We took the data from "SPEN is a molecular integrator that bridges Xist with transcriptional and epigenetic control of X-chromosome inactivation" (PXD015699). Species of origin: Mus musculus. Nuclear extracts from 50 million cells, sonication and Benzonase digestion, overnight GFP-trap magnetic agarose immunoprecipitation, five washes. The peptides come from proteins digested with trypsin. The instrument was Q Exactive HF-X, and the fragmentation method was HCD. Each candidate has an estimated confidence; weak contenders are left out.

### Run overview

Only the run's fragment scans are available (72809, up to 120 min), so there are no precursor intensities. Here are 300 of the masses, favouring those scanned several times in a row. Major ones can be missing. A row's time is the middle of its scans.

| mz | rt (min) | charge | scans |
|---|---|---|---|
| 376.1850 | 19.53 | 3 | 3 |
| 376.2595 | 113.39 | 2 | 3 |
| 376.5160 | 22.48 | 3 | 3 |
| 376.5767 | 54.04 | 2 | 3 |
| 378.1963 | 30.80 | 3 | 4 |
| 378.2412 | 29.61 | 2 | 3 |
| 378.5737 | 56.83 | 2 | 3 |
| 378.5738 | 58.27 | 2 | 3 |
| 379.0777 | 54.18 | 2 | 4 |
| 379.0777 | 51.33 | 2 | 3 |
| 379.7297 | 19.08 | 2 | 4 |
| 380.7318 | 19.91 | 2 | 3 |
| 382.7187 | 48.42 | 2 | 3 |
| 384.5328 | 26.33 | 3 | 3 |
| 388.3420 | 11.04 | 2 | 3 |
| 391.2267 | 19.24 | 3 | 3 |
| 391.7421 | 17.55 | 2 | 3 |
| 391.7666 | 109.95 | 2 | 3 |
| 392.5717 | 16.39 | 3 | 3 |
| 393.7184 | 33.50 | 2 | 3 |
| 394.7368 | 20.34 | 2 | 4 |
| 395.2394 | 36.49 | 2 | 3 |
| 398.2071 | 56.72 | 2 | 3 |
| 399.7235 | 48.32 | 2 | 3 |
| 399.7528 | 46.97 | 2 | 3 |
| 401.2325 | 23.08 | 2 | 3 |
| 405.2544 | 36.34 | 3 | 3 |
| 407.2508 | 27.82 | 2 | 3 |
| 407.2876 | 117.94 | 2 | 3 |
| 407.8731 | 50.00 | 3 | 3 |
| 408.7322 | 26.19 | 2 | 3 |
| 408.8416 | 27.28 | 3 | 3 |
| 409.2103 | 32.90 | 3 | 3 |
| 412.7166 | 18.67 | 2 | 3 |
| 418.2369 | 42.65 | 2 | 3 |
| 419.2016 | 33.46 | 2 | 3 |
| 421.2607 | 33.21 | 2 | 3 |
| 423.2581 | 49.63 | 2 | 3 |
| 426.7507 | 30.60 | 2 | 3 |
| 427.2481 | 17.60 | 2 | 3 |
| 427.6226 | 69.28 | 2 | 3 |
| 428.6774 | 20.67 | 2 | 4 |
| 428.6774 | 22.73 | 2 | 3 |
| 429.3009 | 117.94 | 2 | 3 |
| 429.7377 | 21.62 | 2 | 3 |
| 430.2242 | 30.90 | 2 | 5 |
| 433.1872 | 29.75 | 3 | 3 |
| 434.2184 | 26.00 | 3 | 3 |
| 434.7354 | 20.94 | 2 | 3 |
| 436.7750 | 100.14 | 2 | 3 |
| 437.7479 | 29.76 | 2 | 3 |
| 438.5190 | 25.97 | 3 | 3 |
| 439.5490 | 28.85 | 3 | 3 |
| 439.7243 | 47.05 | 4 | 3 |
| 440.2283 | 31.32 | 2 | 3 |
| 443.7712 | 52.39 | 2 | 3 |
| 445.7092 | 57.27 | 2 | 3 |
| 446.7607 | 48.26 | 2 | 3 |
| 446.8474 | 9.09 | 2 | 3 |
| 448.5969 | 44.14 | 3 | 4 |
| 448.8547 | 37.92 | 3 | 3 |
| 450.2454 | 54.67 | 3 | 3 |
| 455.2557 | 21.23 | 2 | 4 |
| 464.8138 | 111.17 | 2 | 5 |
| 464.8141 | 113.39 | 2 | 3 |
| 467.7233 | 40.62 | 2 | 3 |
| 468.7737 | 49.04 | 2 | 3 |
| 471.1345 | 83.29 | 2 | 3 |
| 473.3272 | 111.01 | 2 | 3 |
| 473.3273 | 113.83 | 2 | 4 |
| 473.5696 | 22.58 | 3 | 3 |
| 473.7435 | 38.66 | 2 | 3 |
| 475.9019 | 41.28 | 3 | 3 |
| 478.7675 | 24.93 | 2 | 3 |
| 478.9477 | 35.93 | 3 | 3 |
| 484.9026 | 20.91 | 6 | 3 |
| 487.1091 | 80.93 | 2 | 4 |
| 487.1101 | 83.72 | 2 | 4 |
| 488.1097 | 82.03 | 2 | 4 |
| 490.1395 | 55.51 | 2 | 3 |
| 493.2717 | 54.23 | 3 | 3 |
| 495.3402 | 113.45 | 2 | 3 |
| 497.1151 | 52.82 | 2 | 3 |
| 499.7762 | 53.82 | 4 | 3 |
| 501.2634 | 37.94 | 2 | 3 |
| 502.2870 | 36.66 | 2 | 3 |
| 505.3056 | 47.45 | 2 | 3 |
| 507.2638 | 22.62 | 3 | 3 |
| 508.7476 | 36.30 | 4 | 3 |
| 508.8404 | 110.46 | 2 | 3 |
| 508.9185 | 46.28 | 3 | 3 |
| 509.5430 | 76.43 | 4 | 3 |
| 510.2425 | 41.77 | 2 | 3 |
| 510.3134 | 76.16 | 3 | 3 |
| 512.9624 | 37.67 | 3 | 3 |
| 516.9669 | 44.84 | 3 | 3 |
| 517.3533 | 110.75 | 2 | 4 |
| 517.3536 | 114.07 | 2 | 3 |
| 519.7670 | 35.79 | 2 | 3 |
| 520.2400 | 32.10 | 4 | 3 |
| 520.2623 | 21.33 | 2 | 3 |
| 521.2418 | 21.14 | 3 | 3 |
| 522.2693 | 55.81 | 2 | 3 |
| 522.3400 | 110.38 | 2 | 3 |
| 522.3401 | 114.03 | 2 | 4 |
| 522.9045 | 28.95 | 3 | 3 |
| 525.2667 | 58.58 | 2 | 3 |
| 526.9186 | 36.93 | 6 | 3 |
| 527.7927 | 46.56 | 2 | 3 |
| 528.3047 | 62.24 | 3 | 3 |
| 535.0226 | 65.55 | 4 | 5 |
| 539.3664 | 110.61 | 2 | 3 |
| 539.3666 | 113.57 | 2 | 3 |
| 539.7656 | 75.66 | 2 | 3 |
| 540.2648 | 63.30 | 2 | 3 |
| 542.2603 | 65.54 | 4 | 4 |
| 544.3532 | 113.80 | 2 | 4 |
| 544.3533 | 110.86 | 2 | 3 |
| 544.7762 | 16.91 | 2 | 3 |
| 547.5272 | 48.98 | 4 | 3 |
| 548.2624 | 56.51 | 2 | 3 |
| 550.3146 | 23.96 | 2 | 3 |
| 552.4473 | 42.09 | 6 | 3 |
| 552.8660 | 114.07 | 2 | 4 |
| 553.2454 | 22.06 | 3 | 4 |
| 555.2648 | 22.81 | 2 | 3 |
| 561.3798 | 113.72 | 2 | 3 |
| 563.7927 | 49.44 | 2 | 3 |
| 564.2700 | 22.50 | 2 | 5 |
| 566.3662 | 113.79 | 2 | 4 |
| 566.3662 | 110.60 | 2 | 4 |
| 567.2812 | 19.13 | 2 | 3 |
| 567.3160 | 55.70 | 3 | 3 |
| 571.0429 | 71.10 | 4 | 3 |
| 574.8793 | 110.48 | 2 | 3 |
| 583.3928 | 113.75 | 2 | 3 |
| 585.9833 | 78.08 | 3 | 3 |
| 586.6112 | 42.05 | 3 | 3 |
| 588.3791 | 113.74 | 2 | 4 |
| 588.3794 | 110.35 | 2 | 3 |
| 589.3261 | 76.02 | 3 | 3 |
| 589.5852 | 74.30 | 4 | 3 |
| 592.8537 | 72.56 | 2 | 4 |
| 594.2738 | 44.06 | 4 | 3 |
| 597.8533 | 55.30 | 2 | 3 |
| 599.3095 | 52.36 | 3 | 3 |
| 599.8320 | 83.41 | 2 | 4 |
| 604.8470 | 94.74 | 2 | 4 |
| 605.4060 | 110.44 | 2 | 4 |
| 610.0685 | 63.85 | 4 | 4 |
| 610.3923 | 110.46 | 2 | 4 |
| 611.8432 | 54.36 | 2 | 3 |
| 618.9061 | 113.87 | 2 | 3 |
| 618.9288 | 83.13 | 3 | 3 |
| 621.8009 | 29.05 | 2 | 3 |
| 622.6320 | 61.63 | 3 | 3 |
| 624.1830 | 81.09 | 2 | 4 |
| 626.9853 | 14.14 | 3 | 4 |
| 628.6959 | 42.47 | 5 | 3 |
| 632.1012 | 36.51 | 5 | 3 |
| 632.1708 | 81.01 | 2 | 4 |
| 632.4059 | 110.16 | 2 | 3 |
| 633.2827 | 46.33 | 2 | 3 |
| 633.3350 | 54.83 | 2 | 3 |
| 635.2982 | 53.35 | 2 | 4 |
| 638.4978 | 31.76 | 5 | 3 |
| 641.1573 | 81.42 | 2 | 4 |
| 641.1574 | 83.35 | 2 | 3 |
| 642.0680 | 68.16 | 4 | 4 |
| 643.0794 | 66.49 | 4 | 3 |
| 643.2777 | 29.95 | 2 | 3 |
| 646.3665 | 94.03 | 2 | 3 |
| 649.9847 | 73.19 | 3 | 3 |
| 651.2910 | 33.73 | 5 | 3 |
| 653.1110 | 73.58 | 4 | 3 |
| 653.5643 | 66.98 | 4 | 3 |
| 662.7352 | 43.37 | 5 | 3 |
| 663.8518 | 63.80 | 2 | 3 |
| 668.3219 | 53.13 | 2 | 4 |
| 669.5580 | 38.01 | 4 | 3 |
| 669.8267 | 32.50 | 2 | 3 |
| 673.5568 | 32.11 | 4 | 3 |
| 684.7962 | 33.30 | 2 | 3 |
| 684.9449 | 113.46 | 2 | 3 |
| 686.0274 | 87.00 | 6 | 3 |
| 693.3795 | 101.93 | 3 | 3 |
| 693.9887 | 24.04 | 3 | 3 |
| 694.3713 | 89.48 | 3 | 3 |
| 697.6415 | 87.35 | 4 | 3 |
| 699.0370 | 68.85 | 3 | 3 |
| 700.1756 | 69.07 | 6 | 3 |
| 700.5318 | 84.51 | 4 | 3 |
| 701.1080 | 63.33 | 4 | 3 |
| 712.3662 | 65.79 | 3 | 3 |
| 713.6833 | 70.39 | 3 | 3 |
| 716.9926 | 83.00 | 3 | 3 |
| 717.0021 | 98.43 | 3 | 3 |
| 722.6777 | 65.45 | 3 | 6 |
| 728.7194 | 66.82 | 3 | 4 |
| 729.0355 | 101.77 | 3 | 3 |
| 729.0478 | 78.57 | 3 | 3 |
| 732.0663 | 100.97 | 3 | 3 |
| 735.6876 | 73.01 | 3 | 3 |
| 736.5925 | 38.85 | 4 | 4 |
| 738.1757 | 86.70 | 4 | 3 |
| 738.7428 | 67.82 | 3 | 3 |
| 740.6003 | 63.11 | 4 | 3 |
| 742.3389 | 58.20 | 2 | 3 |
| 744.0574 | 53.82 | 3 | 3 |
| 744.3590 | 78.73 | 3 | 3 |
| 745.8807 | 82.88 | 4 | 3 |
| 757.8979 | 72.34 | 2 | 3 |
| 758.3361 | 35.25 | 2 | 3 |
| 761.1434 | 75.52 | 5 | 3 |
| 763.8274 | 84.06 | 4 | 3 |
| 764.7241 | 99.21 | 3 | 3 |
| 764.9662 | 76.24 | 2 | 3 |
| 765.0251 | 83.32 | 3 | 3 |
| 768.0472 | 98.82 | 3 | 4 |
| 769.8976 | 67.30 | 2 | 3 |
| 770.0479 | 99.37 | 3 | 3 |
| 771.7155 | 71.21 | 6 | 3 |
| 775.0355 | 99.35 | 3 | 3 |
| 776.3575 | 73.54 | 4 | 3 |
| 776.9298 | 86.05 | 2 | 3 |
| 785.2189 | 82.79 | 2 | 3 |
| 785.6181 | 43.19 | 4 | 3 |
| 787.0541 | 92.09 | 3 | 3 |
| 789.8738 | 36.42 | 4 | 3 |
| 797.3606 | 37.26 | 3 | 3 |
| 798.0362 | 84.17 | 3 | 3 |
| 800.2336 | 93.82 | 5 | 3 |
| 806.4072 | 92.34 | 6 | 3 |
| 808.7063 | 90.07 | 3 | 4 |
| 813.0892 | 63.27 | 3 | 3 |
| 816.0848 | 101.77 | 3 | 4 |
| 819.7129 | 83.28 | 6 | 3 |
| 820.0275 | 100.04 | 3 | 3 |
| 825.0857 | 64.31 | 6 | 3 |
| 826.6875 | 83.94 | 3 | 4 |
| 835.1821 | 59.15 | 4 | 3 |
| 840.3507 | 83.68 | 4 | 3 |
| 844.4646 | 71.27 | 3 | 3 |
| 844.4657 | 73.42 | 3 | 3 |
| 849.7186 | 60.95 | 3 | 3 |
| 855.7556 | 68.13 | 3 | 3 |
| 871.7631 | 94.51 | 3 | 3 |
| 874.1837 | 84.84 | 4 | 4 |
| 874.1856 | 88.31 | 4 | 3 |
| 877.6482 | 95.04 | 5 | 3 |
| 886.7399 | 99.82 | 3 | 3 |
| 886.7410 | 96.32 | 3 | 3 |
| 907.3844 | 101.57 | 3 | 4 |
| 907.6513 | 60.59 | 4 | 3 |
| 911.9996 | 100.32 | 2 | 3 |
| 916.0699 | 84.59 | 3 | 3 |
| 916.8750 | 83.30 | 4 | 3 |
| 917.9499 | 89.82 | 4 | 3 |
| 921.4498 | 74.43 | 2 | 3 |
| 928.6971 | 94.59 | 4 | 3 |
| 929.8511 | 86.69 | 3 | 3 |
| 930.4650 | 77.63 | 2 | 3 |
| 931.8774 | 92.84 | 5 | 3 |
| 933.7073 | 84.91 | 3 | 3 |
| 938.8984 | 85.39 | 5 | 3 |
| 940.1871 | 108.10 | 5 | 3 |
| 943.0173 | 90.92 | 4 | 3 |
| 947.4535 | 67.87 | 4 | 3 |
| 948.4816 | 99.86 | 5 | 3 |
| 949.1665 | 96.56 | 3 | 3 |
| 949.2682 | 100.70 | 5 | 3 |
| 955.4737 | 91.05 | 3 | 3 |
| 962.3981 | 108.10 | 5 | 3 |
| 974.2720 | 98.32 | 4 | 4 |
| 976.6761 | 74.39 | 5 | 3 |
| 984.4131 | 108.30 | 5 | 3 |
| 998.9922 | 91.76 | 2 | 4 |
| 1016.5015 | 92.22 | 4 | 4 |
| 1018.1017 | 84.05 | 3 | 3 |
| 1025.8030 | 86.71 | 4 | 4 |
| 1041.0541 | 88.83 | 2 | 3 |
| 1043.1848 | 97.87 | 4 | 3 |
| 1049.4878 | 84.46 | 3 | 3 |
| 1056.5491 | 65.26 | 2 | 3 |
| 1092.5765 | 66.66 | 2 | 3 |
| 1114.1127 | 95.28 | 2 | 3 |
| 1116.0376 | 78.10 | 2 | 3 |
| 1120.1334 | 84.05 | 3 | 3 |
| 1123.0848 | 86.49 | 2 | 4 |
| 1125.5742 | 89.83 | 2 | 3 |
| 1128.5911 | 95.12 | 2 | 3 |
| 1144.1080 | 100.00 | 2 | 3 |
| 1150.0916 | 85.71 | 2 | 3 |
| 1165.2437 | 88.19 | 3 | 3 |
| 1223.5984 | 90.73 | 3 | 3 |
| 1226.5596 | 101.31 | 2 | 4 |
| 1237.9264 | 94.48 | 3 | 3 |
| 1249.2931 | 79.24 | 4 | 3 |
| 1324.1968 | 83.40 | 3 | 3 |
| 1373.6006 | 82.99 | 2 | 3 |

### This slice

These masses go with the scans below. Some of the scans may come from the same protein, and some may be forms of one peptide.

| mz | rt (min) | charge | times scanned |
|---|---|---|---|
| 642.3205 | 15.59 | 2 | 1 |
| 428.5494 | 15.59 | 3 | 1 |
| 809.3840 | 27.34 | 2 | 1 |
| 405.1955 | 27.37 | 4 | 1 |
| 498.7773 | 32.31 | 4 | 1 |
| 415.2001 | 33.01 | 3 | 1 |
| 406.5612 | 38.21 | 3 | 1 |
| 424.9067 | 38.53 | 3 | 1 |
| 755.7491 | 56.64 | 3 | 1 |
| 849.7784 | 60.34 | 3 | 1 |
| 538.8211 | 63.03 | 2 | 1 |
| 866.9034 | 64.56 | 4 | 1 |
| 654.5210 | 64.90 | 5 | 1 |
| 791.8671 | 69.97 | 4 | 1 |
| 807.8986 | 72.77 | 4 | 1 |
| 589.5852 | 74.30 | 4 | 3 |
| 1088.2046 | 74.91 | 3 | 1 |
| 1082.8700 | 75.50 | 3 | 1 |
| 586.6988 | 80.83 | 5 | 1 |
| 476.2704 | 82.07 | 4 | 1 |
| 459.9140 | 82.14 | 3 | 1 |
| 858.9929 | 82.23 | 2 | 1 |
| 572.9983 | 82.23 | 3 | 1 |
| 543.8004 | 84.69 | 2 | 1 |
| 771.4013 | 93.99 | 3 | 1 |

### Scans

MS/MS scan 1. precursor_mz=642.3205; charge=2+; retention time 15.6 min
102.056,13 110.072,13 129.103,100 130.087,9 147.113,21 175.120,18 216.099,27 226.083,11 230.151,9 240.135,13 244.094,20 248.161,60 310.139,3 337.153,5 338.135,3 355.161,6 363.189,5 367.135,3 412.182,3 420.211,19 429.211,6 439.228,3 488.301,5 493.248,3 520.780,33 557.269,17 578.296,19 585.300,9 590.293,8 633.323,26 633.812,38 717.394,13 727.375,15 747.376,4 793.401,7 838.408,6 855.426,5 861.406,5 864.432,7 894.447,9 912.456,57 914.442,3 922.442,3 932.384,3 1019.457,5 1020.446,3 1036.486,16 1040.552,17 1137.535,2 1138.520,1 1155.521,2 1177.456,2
Explained peaks: 147.113 y1, 248.161 y2, 363.189 y3, 420.211 y4, 912.456 y9, 1040.552 y10, 520.780 y10^2, 585.300 y11^2, 244.094 b2, 429.211 b4, 557.269 b5, 727.375 b7, 864.432 b8, 1036.486 b10, 1137.535 b11, 129.103 y1-18, 130.087 y1-17, 230.151 y2-18, 838.408 y8-17, 894.447 y9-18, 226.083 b2-18, 355.161 b3-17, 412.182 b4-17, 1019.457 b10-17, 216.099 a2, 633.323 parent-18^2, 633.812 parent-17^2, 367.135 int GHGD, 102.056 imm. E, 110.072 imm. H
ID: NEKGQLGHGDTK
Confidence in the match: high
Next best: n/a
From: Protein RCC2 (Rcc2, Q8BK67)

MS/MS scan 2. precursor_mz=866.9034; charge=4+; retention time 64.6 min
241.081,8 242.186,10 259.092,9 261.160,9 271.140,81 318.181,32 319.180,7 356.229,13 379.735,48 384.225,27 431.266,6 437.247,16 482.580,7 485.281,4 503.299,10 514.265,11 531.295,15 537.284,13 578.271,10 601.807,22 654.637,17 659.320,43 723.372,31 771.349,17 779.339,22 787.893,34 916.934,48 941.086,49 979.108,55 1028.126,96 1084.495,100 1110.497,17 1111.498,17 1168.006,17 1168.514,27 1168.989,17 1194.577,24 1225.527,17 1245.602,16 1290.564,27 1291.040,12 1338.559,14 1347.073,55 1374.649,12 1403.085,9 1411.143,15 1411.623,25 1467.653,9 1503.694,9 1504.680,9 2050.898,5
Explained peaks: 379.735 y7^2, 437.247 y8^2, 537.284 y10^2, 601.807 y11^2, 659.320 y12^2, 723.372 y13^2, 482.580 y13^3, 787.893 y14^2, 916.934 y16^2, 654.637 y17^3, 1110.497 y19^2, 1168.006 y20^2, 1225.527 y21^2, 1347.073 y23^2, 941.086 y24^3, 1467.653 y25^2, 1084.495 y28^3, 271.140 b3, 384.225 b4, 531.295 b5, 1245.602 b11, 1374.649 b12, 1503.694 b13, 1338.559 y23-17^2, 514.265 b5-17, 356.229 a4, 503.299 a5, 241.081 int EE-18, 242.186 int LK, 259.092 int EE, 261.160 int IF, 318.181 int GIF, 431.266 int GIFL, 1168.514 y20^2 isotope
ID: NVGIFLKNEDDEEEEEEKDEAEDLLGRGSR
Confidence in the match: high
Next best: n/a
From: FACT complex subunit SPT16 (Supt16h, Q920B9)

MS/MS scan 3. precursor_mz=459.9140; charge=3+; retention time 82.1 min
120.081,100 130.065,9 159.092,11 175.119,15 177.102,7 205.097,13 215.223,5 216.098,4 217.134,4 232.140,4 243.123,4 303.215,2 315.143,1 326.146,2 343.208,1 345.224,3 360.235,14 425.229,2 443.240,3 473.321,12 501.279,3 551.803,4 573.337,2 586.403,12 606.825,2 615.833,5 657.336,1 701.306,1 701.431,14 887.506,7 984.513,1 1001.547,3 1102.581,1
Explained peaks: 303.215 y2, 360.235 y3, 473.321 y4, 586.403 y5, 701.431 y6, 887.506 y7, 1001.547 y8, 501.279 y8^2, 551.803 y9^2, 615.833 y11^2, 205.097 b2, 343.208 y3-17, 606.825 y11-18^2, 177.102 a2, 216.098 int TN, 120.081 imm. F, 159.092 imm. W
ID: FGATNWDLIGRK
Confidence in the match: high
Next best: n/a
From: Protein RCC2 (Rcc2, Q8BK67)

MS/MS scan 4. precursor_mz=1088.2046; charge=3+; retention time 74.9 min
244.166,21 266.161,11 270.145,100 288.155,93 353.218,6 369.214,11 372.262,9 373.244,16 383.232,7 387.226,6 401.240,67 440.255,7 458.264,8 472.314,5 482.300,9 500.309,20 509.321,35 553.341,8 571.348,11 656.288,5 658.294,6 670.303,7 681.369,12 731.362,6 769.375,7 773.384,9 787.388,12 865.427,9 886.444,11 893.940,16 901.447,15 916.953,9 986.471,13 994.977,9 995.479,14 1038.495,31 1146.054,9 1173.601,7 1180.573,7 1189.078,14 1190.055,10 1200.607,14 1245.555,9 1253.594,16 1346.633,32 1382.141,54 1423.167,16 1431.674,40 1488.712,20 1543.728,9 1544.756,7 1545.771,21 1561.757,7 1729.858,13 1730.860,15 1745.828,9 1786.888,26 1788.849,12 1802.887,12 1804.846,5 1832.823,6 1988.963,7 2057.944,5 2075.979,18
Explained peaks: 244.166 y2, 372.262 y3, 509.321 y4, 681.369 y6, 901.447 y8, 1200.607 y11, 1545.771 y14, 773.384 y14^2, 1729.858 y16, 865.427 y16^2, 1786.888 y17, 893.940 y17^2, 1988.963 y18, 994.977 y18^2, 2075.979 y19, 1038.495 y19^2, 1189.078 y22^2, 1253.594 y23^2, 1346.633 y25^2, 1382.141 y26^2, 1431.674 y27^2, 1544.756 y29^2, 288.155 b3, 401.240 b4, 500.309 b5, 571.348 b6, 886.444 b9, 986.471 y18-17^2, 2057.944 y19-18, 1180.573 y22-17^2, 1423.167 y27-17^2, 270.145 b3-18, 383.232 b4-18, 482.300 b5-18, 553.341 b6-18, 373.244 a4, 472.314 a5, 266.161 int HK, 995.479 y18^2 isotope, 1730.860 y16 isotope
ID: SSIIVAADESTISW[Oxidation]GPSPTFGELGYGDHKPK
Confidence in the match: fairly high
Next best: n/a
From: Protein RCC2 (Rcc2, Q8BK67)

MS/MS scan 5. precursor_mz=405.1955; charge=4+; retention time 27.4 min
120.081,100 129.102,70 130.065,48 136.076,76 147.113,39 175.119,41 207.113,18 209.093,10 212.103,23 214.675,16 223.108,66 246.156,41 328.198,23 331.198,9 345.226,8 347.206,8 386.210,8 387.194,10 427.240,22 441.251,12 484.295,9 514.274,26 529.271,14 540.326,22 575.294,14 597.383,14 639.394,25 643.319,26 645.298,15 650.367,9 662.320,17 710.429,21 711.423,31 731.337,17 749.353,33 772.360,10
Explained peaks: 175.119 y1, 246.156 y2, 347.206 y3, 575.294 y6, 662.320 y7, 749.353 y8, 328.198 b4, 514.274 b5, 643.319 b6, 772.360 b7, 386.210 y4-18, 387.194 y4-17, 645.298 y7-17, 731.337 y8-18, 120.081 b3-18^2
ID: KGAAWEEPSSGNGTAR
Confidence in the match: high
Next best: n/a
From: Protein RCC2 (Rcc2, Q8BK67)

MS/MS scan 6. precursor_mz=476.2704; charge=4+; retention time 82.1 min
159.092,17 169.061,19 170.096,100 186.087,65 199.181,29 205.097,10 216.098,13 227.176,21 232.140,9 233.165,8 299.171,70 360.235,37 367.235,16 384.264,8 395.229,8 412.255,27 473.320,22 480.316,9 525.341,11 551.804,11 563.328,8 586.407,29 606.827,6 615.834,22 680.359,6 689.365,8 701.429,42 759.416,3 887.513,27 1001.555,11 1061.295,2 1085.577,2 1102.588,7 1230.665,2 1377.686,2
Against scan 3, the neutral mass is about 524.33 Da heavier. Recurring here: that scan's y3, y4, y5, y6, y7, y8, y9^2 and y11^2.
Explained peaks: 360.235 y3, 473.320 y4, 586.407 y5, 701.429 y6, 887.513 y7, 1001.555 y8, 1102.588 y9, 551.804 y9^2, 1230.665 y11, 615.834 y11^2, 689.365 y12^2, 186.087 b2, 299.171 b3, 412.255 b4, 525.341 b5, 1085.577 y9-17, 606.827 y11-18^2, 680.359 y12-18^2, 169.061 b2-17, 395.229 b4-17, 199.181 int LL-28, 205.097 int FG, 216.098 int TN, 227.176 int LL, 159.092 imm. W
ID: GQLLIFGATNWDLIGRK
Confidence in the match: high
Next best: n/a
From: Protein RCC2 (Rcc2, Q8BK67)

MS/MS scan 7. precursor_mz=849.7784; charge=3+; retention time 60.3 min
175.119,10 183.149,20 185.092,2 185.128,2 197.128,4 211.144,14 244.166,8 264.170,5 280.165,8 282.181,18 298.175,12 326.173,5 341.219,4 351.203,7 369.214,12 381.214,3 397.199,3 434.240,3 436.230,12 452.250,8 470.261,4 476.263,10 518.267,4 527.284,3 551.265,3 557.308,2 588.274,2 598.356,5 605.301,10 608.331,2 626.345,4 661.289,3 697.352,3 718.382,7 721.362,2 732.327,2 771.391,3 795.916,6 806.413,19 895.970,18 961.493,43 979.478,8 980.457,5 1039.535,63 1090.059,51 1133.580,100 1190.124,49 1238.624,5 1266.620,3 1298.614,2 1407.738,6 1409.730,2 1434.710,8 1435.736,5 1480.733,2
Explained peaks: 175.119 y1, 518.267 y4, 605.301 y5, 718.382 y6, 979.478 y9, 1266.620 y12, 1434.710 y14, 795.916 y15^2, 895.970 y17^2, 961.493 y18^2, 1039.535 y20^2, 1090.059 y21^2, 1133.580 y22^2, 1190.124 y23^2, 1238.624 y24^2, 282.181 b3, 369.214 b4, 470.261 b5, 527.284 b6, 626.345 b7, 557.308 b11^2, 588.274 y5-17, 264.170 b3-18, 351.203 b4-18, 452.250 b5-18, 608.331 b7-18, 341.219 a4, 598.356 a7, 183.149 int PL-28, 211.144 int PL, 280.165 int PLS-18, 298.175 int PLS
ID: APLSTGVMSLRPASISSSSLSSQQR
Confidence in the match: high
Next best: n/a
From: Homologous recombination OB-fold protein (Hrob, Q32P12)

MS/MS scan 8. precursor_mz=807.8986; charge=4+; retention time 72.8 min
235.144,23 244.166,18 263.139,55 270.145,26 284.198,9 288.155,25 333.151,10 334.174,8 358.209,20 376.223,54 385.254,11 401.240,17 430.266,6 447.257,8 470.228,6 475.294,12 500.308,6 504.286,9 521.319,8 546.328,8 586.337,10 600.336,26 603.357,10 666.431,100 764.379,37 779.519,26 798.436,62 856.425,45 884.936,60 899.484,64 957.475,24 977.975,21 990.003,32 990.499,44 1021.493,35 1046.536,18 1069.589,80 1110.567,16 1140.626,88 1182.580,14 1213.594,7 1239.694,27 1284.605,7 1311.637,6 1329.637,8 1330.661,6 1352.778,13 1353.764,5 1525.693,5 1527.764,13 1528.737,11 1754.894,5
Explained peaks: 244.166 y2, 1182.580 y11, 1527.764 y14, 764.379 y14^2, 856.425 y16^2, 884.936 y17^2, 977.975 y18^2, 1021.493 y19^2, 288.155 b3, 401.240 b4, 500.308 b5, 1311.637 y12-18, 270.145 b3-18, 284.198 int IVA, 334.174 int LGY
ID: SSIIVAADESTISWGPSPTFGELGYGD[Dehydrated]HKPK
Confidence in the match: very low
Next best: SSIIVAADESTISWGPSPTFGE[Dehydrated]LGYGDHKPK [very low]
The fragments leave the site open.
From: Protein RCC2 (Rcc2, Q8BK67), if the peptide is right

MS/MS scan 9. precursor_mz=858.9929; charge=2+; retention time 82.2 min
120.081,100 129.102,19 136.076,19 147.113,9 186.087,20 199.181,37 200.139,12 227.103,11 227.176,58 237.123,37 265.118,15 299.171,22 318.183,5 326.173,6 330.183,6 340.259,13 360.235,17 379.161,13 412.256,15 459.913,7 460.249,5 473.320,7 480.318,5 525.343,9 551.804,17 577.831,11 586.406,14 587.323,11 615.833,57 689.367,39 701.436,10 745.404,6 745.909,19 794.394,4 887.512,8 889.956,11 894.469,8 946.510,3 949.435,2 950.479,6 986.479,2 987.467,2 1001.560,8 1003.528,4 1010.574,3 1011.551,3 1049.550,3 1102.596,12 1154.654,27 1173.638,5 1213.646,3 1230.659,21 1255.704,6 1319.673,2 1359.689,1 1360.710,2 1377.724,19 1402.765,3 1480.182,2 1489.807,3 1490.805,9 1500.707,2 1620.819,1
Relative to scan 6, the neutral mass is about 185.08 Da lighter. Recurring here: scan 6's y6, y7, y8, y9, y9^2, y11, y11^2 and y12^2. Moved by the same mass: scan 6's b4 to 227.176 (b2 here), b5 to 340.259 (b3 here).
Explained peaks: 147.113 y1, 360.235 y3, 473.320 y4, 586.406 y5, 701.436 y6, 887.512 y7, 1001.560 y8, 1102.596 y9, 551.804 y9^2, 1173.638 y10, 587.323 y10^2, 1230.659 y11, 615.833 y11^2, 1377.724 y12, 689.367 y12^2, 1490.805 y13, 745.909 y13^2, 227.176 b2, 340.259 b3, 129.102 y1-18, 1360.710 y12-17, 199.181 a2, 318.183 int IFG, 120.081 imm. F
ID: LLIFGATNWDLIGRK
Confidence in the match: high
Next best: n/a
From: Protein RCC2 (Rcc2, Q8BK67)

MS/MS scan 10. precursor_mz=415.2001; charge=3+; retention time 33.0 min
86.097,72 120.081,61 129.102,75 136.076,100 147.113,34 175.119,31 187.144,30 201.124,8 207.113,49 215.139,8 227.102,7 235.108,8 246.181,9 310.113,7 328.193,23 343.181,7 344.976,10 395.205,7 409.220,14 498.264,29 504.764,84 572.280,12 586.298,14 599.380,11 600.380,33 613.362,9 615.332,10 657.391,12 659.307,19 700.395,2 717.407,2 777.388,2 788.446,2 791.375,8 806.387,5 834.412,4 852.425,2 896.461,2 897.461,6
Explained peaks: 175.119 y1, 409.220 y3, 572.280 y4, 659.307 y5, 806.387 y6, 310.113 int GDH, 120.081 imm. F, 136.076 imm. Y
ID: KGDHFSYFSR
Confidence in the match: high
Next best: n/a
From: DNA ligase 3 (Lig3, P97386)

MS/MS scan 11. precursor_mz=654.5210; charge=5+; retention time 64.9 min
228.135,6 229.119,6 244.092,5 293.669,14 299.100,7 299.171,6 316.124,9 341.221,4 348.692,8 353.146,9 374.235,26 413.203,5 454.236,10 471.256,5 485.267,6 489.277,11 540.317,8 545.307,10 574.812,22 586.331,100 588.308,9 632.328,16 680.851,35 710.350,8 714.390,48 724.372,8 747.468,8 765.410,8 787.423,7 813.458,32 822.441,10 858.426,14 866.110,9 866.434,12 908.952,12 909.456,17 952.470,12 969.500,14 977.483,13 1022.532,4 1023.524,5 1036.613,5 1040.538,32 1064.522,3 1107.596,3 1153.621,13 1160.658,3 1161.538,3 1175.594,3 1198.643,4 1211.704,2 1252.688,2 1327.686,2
Explained peaks: no ion series assigned
ID: no confident match

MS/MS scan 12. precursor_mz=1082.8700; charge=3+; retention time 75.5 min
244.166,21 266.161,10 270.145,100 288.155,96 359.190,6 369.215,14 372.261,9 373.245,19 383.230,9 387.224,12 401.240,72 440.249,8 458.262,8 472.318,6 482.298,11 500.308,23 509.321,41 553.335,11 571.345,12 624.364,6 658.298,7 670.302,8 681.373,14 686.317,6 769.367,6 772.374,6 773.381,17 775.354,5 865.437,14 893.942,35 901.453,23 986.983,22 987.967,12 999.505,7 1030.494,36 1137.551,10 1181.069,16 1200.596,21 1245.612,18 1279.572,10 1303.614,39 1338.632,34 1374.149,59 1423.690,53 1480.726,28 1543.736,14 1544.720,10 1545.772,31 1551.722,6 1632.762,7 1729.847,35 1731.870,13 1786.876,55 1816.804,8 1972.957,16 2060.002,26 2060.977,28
Compared with scan 4, this peptide measures about 16.00 Da lighter. The peaks in common include that scan's y8, y11, y14, y14^2, y16, y16^2, y17 and y17^2. Moved by the same mass, divided by the ion's charge: scan 4's y18 to 1972.957, y18^2 to 986.983, y19 to 2060.002, y19^2 to 1030.494, y22^2 to 1181.069.
Explained peaks: 244.166 y2, 372.261 y3, 509.321 y4, 681.373 y6, 901.453 y8, 1200.596 y11, 1545.772 y14, 773.381 y14^2, 1729.847 y16, 865.437 y16^2, 1786.876 y17, 893.942 y17^2, 1972.957 y18, 986.983 y18^2, 2060.002 y19, 1030.494 y19^2, 1181.069 y22^2, 1245.612 y23^2, 1338.632 y25^2, 1374.149 y26^2, 1423.690 y27^2, 288.155 b3, 401.240 b4, 500.308 b5, 571.345 b6, 270.145 b3-18, 383.230 b4-18, 482.298 b5-18, 553.335 b6-18, 624.364 b7-18, 373.245 a4, 266.161 int HK
ID: SSIIVAADESTISWGPSPTFGELGYGDHKPK
Confidence in the match: high
Next best: n/a
From: Protein RCC2 (Rcc2, Q8BK67)

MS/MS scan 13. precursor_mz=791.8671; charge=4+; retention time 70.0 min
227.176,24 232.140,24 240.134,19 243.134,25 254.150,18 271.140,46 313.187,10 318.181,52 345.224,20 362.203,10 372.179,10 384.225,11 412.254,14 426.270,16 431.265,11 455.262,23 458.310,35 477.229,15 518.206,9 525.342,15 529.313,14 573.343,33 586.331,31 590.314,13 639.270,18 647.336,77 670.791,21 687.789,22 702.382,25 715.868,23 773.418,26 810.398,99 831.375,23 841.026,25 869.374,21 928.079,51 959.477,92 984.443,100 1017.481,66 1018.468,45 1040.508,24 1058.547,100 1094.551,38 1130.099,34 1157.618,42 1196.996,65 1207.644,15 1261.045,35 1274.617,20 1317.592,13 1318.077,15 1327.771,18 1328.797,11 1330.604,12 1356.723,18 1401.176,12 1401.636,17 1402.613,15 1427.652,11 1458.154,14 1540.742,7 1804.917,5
Against scan 2, this peptide measures about 300.15 Da lighter. Shared peaks include scan 2's b3 and b4. Moved by the same mass, divided by the ion's charge: scan 2's y23^2 to 1196.996 (y20^2 here), y24^3 to 841.026 (y21^3 here), y25^2 to 1317.592 (y22^2 here), y28^3 to 984.443 (y25^3 here).
Explained peaks: 232.140 y2, 345.224 y3, 458.310 y4, 573.343 y5, 702.382 y6, 773.418 y7, 1017.481 y9, 1274.617 y11, 831.375 y14^2, 1196.996 y20^2, 1261.045 y21^2, 841.026 y21^3, 1317.592 y22^2, 984.443 y25^3, 271.140 b3, 384.225 b4, 1401.636 b24-18^2, 1458.154 b25-18^2, 318.181 int GIF, 431.265 int GIFL
ID: NVGIFLKNEDDEEEEEEKDEAEDLLGR
Confidence in the match: high
Next best: n/a
From: FACT complex subunit SPT16 (Supt16h, Q920B9)

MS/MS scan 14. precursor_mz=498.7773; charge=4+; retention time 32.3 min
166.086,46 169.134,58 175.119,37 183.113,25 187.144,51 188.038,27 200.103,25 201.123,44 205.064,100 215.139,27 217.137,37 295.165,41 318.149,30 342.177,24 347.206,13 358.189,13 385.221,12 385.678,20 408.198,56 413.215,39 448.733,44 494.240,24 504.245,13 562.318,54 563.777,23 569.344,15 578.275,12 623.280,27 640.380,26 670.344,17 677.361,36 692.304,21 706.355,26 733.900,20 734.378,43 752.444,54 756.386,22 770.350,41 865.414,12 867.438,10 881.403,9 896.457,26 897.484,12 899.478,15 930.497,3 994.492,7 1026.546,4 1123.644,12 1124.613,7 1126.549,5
Explained peaks: 562.318 y9^2, 677.361 y11^2, 733.900 y12^2, 200.103 b3, 342.177 b5, 413.215 b6, 385.221 a6
ID: AAGAAAIITEPEHTKERVK
Confidence in the match: fairly high
Next best: n/a
From: Protein RCC2 (Rcc2, Q8BK67)

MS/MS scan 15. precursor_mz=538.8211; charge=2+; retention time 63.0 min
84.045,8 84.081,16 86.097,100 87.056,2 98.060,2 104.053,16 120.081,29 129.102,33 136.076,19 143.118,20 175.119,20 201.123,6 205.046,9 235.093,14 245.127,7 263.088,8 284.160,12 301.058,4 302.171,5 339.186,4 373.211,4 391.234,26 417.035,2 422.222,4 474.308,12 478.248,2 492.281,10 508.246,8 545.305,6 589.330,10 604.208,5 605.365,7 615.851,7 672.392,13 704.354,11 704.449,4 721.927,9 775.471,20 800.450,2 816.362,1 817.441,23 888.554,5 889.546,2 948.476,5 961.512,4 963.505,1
Explained peaks: 391.234 y3, 492.281 y4, 605.365 y5, 775.471 y7, 888.554 y8, 302.171 b3, 373.211 b4, 129.102 y1-18, 284.160 b3-18, 201.123 int SI, 245.127 int PF, 84.081 imm. K-17, 86.097 imm. L/I, 120.081 imm. F
ID: TSIAVITPFK
Confidence in the match: high
Next best: n/a
From: Nucleolar and spindle-associated protein 1 (Nusap1, Q9ERH4)

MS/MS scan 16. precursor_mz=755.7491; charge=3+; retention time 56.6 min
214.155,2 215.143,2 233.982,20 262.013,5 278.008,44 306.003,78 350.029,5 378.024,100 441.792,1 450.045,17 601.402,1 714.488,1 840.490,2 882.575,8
Explained peaks: 601.402 y5, 714.488 y6, 882.575 y8, 441.792 y8^2, 214.155 a2
ID: QIANTKGNENANGAPAITLLVR
Confidence in the match: low
Next best: n/a
From: FACT complex subunit SPT16 (Supt16h, Q920B9), if the peptide is right

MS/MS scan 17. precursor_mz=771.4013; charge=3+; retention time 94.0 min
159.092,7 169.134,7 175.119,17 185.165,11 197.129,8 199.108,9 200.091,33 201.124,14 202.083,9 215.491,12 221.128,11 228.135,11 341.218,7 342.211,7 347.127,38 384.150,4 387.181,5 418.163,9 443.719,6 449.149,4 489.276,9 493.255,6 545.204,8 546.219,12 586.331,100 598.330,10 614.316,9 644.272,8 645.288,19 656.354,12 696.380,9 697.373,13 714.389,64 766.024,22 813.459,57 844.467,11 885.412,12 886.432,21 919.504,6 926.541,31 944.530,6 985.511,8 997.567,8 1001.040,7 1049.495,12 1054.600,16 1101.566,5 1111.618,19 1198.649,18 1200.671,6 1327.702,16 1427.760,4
Explained peaks: no ion series assigned
ID: unknown

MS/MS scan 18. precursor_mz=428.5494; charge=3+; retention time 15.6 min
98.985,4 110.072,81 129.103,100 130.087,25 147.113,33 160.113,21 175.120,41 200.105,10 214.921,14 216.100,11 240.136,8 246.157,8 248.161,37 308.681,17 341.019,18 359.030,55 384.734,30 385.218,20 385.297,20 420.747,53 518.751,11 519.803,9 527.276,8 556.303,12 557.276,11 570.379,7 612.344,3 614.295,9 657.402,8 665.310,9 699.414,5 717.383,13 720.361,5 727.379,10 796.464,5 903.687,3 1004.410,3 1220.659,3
The same neutral mass as scan 1, in a different charge state and at about the same time. The peaks in common include that scan's b5, b7, y1 and y2.
Explained peaks: 147.113 y1, 248.161 y2, 614.295 y6, 557.276 b5, 727.379 b7, 518.751 b10^2, 129.103 y1-18, 130.087 y1-17, 216.100 a2, 110.072 imm. H
ID: NEKGQLGHGDTK
Confidence in the match: fairly high
Next best: n/a
From: Protein RCC2 (Rcc2, Q8BK67)

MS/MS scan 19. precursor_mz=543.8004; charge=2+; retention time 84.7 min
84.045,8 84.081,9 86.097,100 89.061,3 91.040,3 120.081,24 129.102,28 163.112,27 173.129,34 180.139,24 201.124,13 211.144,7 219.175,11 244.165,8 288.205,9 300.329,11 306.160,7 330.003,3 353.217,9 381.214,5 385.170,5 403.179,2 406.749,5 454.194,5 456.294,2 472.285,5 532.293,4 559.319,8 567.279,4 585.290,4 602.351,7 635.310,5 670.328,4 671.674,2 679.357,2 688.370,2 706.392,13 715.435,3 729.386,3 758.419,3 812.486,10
Explained peaks: 288.205 y2, 472.285 y4, 559.319 y5, 706.392 y6, 381.214 b4, 688.370 y6-18, 84.045 a1, 353.217 a4, 86.097 imm. L/I, 120.081 imm. F
ID: [Gln->pyro-Glu]-QIGVFSPSLR
Confidence in the match: fairly high
Next best: n/a
From: Homologous recombination OB-fold protein (Hrob, Q32P12)

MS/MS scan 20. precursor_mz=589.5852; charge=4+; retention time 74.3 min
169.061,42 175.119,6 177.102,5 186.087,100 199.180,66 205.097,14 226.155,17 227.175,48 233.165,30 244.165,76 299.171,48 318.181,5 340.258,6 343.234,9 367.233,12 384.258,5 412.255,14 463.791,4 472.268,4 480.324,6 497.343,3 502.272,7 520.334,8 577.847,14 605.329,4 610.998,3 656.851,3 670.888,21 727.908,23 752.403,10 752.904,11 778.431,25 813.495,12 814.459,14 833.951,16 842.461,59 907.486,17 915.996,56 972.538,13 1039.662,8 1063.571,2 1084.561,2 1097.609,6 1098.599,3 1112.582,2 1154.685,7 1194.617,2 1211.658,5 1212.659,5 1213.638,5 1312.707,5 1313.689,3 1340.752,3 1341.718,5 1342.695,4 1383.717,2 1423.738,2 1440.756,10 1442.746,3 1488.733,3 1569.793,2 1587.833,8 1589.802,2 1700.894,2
Relative to scan 6, this peptide measures about 453.26 Da heavier. Shared peaks include scan 6's b2, b3 and b4. Moved by the same mass, divided by the ion's charge: that scan's y3 to 813.495 (y7 here), y5 to 1039.662 (y9 here), y6 to 1154.685 (y10 here), y9^2 to 778.431 (y13^2 here), y11^2 to 842.461 (y15^2 here).
Explained peaks: 244.165 y2, 343.234 y3, 813.495 y7, 463.791 y8^2, 1039.662 y9, 520.334 y9^2, 1154.685 y10, 577.847 y10^2, 670.888 y11^2, 727.908 y12^2, 778.431 y13^2, 842.461 y15^2, 915.996 y16^2, 610.998 y16^3, 972.538 y17^2, 186.087 b2, 299.171 b3, 412.255 b4, 226.155 y2-18, 833.951 y15-17^2, 907.486 y16-17^2, 169.061 b2-17, 384.258 a4, 177.102 int FG-28, 199.180 int LL-28, 205.097 int FG, 227.175 int LL, 318.181 int IFG, 340.258 int LLI
ID: GQLLIFGATNWDLIGRKEVPK
Confidence in the match: high
Next best: n/a
From: Protein RCC2 (Rcc2, Q8BK67)

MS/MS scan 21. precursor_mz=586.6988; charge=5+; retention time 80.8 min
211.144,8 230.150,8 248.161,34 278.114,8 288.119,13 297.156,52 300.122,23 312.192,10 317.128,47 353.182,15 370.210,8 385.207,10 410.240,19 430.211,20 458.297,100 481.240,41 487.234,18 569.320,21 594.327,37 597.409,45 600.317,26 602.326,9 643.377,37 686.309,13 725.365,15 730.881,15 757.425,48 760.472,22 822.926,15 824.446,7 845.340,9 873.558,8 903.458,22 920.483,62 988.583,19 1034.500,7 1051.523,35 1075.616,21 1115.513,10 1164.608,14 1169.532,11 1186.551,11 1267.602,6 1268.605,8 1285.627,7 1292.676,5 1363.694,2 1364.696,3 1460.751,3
Explained peaks: 248.161 y2, 458.297 y4, 643.377 y6, 757.425 y7, 920.483 y8, 1051.523 y9, 1164.608 y10, 1292.676 y11, 1363.694 y12, 1460.751 y13, 730.881 y13^2, 822.926 y15^2, 317.128 b3, 430.211 b4, 487.234 b5, 600.317 b6, 1115.513 b11, 1186.551 b12, 1285.627 b13, 230.150 y2-18, 370.210 y7-18^2, 903.458 y8-17, 1034.500 y9-17, 1169.532 b12-17, 1267.602 b13-18, 211.144 int PI, 278.114 int YN, 288.119 int TDA, 297.156 int PAQ, 312.192 int PIT, 353.182 int PSPA, 410.240 int PAQI, 481.240 int PSPAQ, 594.327 int PSPAQI, 1268.605 b13-18 isotope, 1364.696 y12 isotope
ID: MGQLGLGNQTDAVPSPAQIMYNGQPITK
Confidence in the match: high
Next best: n/a
From: Protein RCC2 (Rcc2, Q8BK67)

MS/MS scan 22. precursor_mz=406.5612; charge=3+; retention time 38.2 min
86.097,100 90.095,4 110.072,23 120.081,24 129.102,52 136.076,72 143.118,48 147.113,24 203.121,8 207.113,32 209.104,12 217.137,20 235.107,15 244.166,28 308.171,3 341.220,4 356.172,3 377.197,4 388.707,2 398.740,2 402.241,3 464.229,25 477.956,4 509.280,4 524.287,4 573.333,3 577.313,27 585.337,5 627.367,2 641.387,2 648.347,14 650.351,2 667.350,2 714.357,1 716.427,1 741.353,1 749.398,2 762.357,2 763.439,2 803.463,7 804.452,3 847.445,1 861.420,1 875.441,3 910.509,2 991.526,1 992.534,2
Explained peaks: 147.113 y1, 244.166 y2, 763.439 y6, 910.509 y7, 524.287 y8^2, 308.171 b3, 861.420 b7, 129.102 y1-18, 143.118 a2, 209.104 int AH, 356.172 int AHF, 86.097 imm. L/I, 110.072 imm. H, 120.081 imm. F, 136.076 imm. Y
ID: VAHFKDYIPK
Confidence in the match: fairly high
Next best: n/a
From: DNA ligase 3 (Lig3, P97386)

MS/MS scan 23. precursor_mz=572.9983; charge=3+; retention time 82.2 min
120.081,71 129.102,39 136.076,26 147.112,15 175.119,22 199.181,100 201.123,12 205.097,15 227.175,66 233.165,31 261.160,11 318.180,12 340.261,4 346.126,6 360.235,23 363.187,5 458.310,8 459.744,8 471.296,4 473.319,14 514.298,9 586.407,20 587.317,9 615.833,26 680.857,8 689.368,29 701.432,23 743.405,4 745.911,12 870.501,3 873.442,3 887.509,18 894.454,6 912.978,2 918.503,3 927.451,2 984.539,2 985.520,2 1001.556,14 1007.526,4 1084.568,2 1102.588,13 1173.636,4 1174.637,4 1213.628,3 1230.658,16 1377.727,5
The same neutral mass as scan 9, at another charge and at about the same time. Shared peaks include scan 9's y8, y10, y10^2, y11, y11^2, y12, y12^2 and y13^2.
Explained peaks: 147.112 y1, 360.235 y3, 473.319 y4, 586.407 y5, 701.432 y6, 887.509 y7, 1001.556 y8, 1173.636 y10, 587.317 y10^2, 1230.658 y11, 615.833 y11^2, 1377.727 y12, 689.368 y12^2, 745.911 y13^2, 227.175 b2, 340.261 b3, 129.102 y1-18, 1213.628 y11-17, 680.857 y12-17^2, 199.181 a2, 205.097 int FG, 233.165 int IF-28, 261.160 int IF, 318.180 int IFG, 120.081 imm. F, 1174.637 y10 isotope
ID: LLIFGATNWDLIGRK
Confidence in the match: high
Next best: n/a
From: Protein RCC2 (Rcc2, Q8BK67)

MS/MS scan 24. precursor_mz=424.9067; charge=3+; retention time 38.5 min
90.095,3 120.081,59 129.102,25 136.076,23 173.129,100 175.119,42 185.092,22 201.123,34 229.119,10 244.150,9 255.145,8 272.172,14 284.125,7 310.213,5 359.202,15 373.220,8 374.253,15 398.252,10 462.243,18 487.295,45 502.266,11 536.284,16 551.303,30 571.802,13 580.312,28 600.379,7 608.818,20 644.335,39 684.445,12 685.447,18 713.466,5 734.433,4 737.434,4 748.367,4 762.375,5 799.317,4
Explained peaks: 175.119 y1, 272.172 y2, 373.220 y3, 536.284 y4, 762.375 y6, 580.312 y9^2, 398.252 b3, 737.434 b6, 255.145 y2-17, 571.802 y9-17^2, 136.076 imm. Y
ID: LQRLPEYTPR
Confidence in the match: high
Next best: n/a
From: Protein RCC2 (Rcc2, Q8BK67)

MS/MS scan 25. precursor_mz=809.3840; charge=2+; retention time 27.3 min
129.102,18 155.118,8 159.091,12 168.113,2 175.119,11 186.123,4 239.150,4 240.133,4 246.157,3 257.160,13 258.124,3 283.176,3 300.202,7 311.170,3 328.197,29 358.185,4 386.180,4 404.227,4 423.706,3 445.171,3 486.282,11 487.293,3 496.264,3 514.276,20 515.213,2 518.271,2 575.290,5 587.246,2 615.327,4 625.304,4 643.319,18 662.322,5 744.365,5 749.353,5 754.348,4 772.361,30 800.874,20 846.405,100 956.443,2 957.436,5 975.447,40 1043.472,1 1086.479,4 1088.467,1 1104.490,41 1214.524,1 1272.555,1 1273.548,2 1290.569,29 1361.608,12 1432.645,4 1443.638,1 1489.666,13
Same neutral mass as scan 5, in a different charge state and at about the same time. Shared peaks include scan 5's b5, b6, b7, y1, y2, y6, y7 and y8.
Explained peaks: 175.119 y1, 246.157 y2, 404.227 y4, 518.271 y5, 575.290 y6, 662.322 y7, 749.353 y8, 846.405 y9, 423.706 y9^2, 975.447 y10, 1104.490 y11, 1290.569 y12, 1361.608 y13, 1432.645 y14, 1489.666 y15, 186.123 b2, 257.160 b3, 328.197 b4, 514.276 b5, 643.319 b6, 772.361 b7, 956.443 b9, 1043.472 b10, 1443.638 b15, 957.436 y10-18, 1086.479 y11-18, 1272.555 y12-18, 1273.548 y12-17, 168.113 b2-18, 239.150 b3-18, 240.133 b3-17, 311.170 b4-17, 496.264 b5-18, 625.304 b6-18, 754.348 b7-18, 300.202 a4, 486.282 a5, 615.327 a6, 744.365 a7, 800.874 parent-17^2, 258.124 int AW, 386.180 int GAAW, 445.171 int WEE, 159.091 imm. W
ID: KGAAWEEPSSGNGTAR
Confidence in the match: high
Next best: n/a
From: Protein RCC2 (Rcc2, Q8BK67)

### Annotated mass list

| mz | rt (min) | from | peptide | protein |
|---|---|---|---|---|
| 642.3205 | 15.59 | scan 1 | NEKGQLGHGDTK | Rcc2 |
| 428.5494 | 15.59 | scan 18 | NEKGQLGHGDTK | Rcc2 |
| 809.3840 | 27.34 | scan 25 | KGAAWEEPSSGNGTAR | Rcc2 |
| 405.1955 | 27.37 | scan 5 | KGAAWEEPSSGNGTAR | Rcc2 |
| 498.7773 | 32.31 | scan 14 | AAGAAAIITEPEHTKERVK | Rcc2 |
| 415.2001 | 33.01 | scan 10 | KGDHFSYFSR | Lig3 |
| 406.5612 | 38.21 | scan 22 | VAHFKDYIPK | Lig3 |
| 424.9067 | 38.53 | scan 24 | LQRLPEYTPR | Rcc2 |
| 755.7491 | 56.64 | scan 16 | QIANTKGNENANGAPAITLLVR (uncertain) | Supt16h, if the peptide is right |
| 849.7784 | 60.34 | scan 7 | APLSTGVMSLRPASISSSSLSSQQR | Hrob |
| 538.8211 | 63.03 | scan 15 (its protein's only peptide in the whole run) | TSIAVITPFK | Nusap1 (rests on one peptide) |
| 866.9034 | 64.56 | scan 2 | NVGIFLKNEDDEEEEEEKDEAEDLLGRGSR | Supt16h |
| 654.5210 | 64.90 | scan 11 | unlabelled | - |
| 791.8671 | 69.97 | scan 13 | NVGIFLKNEDDEEEEEEKDEAEDLLGR | Supt16h |
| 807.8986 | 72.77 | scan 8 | SSIIVAADESTISWGPSPTFGELGYGD[Dehydrated]HKPK (only a guess) | Rcc2, if the peptide is right |
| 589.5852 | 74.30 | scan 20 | GQLLIFGATNWDLIGRKEVPK | Rcc2 |
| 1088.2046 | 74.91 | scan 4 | SSIIVAADESTISW[Oxidation]GPSPTFGELGYGDHKPK | Rcc2 |
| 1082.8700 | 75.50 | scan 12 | SSIIVAADESTISWGPSPTFGELGYGDHKPK | Rcc2 |
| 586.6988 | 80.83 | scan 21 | MGQLGLGNQTDAVPSPAQIMYNGQPITK | Rcc2 |
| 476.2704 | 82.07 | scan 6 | GQLLIFGATNWDLIGRK | Rcc2 |
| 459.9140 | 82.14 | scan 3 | FGATNWDLIGRK | Rcc2 |
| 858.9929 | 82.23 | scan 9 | LLIFGATNWDLIGRK | Rcc2 |
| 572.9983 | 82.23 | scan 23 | LLIFGATNWDLIGRK | Rcc2 |
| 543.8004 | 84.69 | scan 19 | [Gln->pyro-Glu]-QIGVFSPSLR | Hrob |
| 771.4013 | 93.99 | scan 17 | unlabelled | - |

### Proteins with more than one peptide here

- Scans 1, 3, 4, 5, 6, 9, 12, 14, 18, 20, 21, 23, 24 and 25: 10 peptides of Protein RCC2 (Rcc2, Q8BK67). These scans cover residues 5-20, 76-94, 102-122, 175-186, 229-256, 438-468 and 509-518 of its 520 residues. Scan 8 may belong here too.
- Scans 2 and 13: 2 peptides of FACT complex subunit SPT16 (Supt16h, Q920B9). These scans cover residues 427-456 of its 1047 residues. Scan 16 may belong here too.
- Scans 7 and 19: 2 peptides of Homologous recombination OB-fold protein (Hrob, Q32P12). These scans cover residues 87-111 and 514-523 of its 615 residues.
- Scans 10 and 22: 2 peptides of DNA ligase 3 (Lig3, P97386). These scans cover residues 524-533 and 543-552 of its 1015 residues.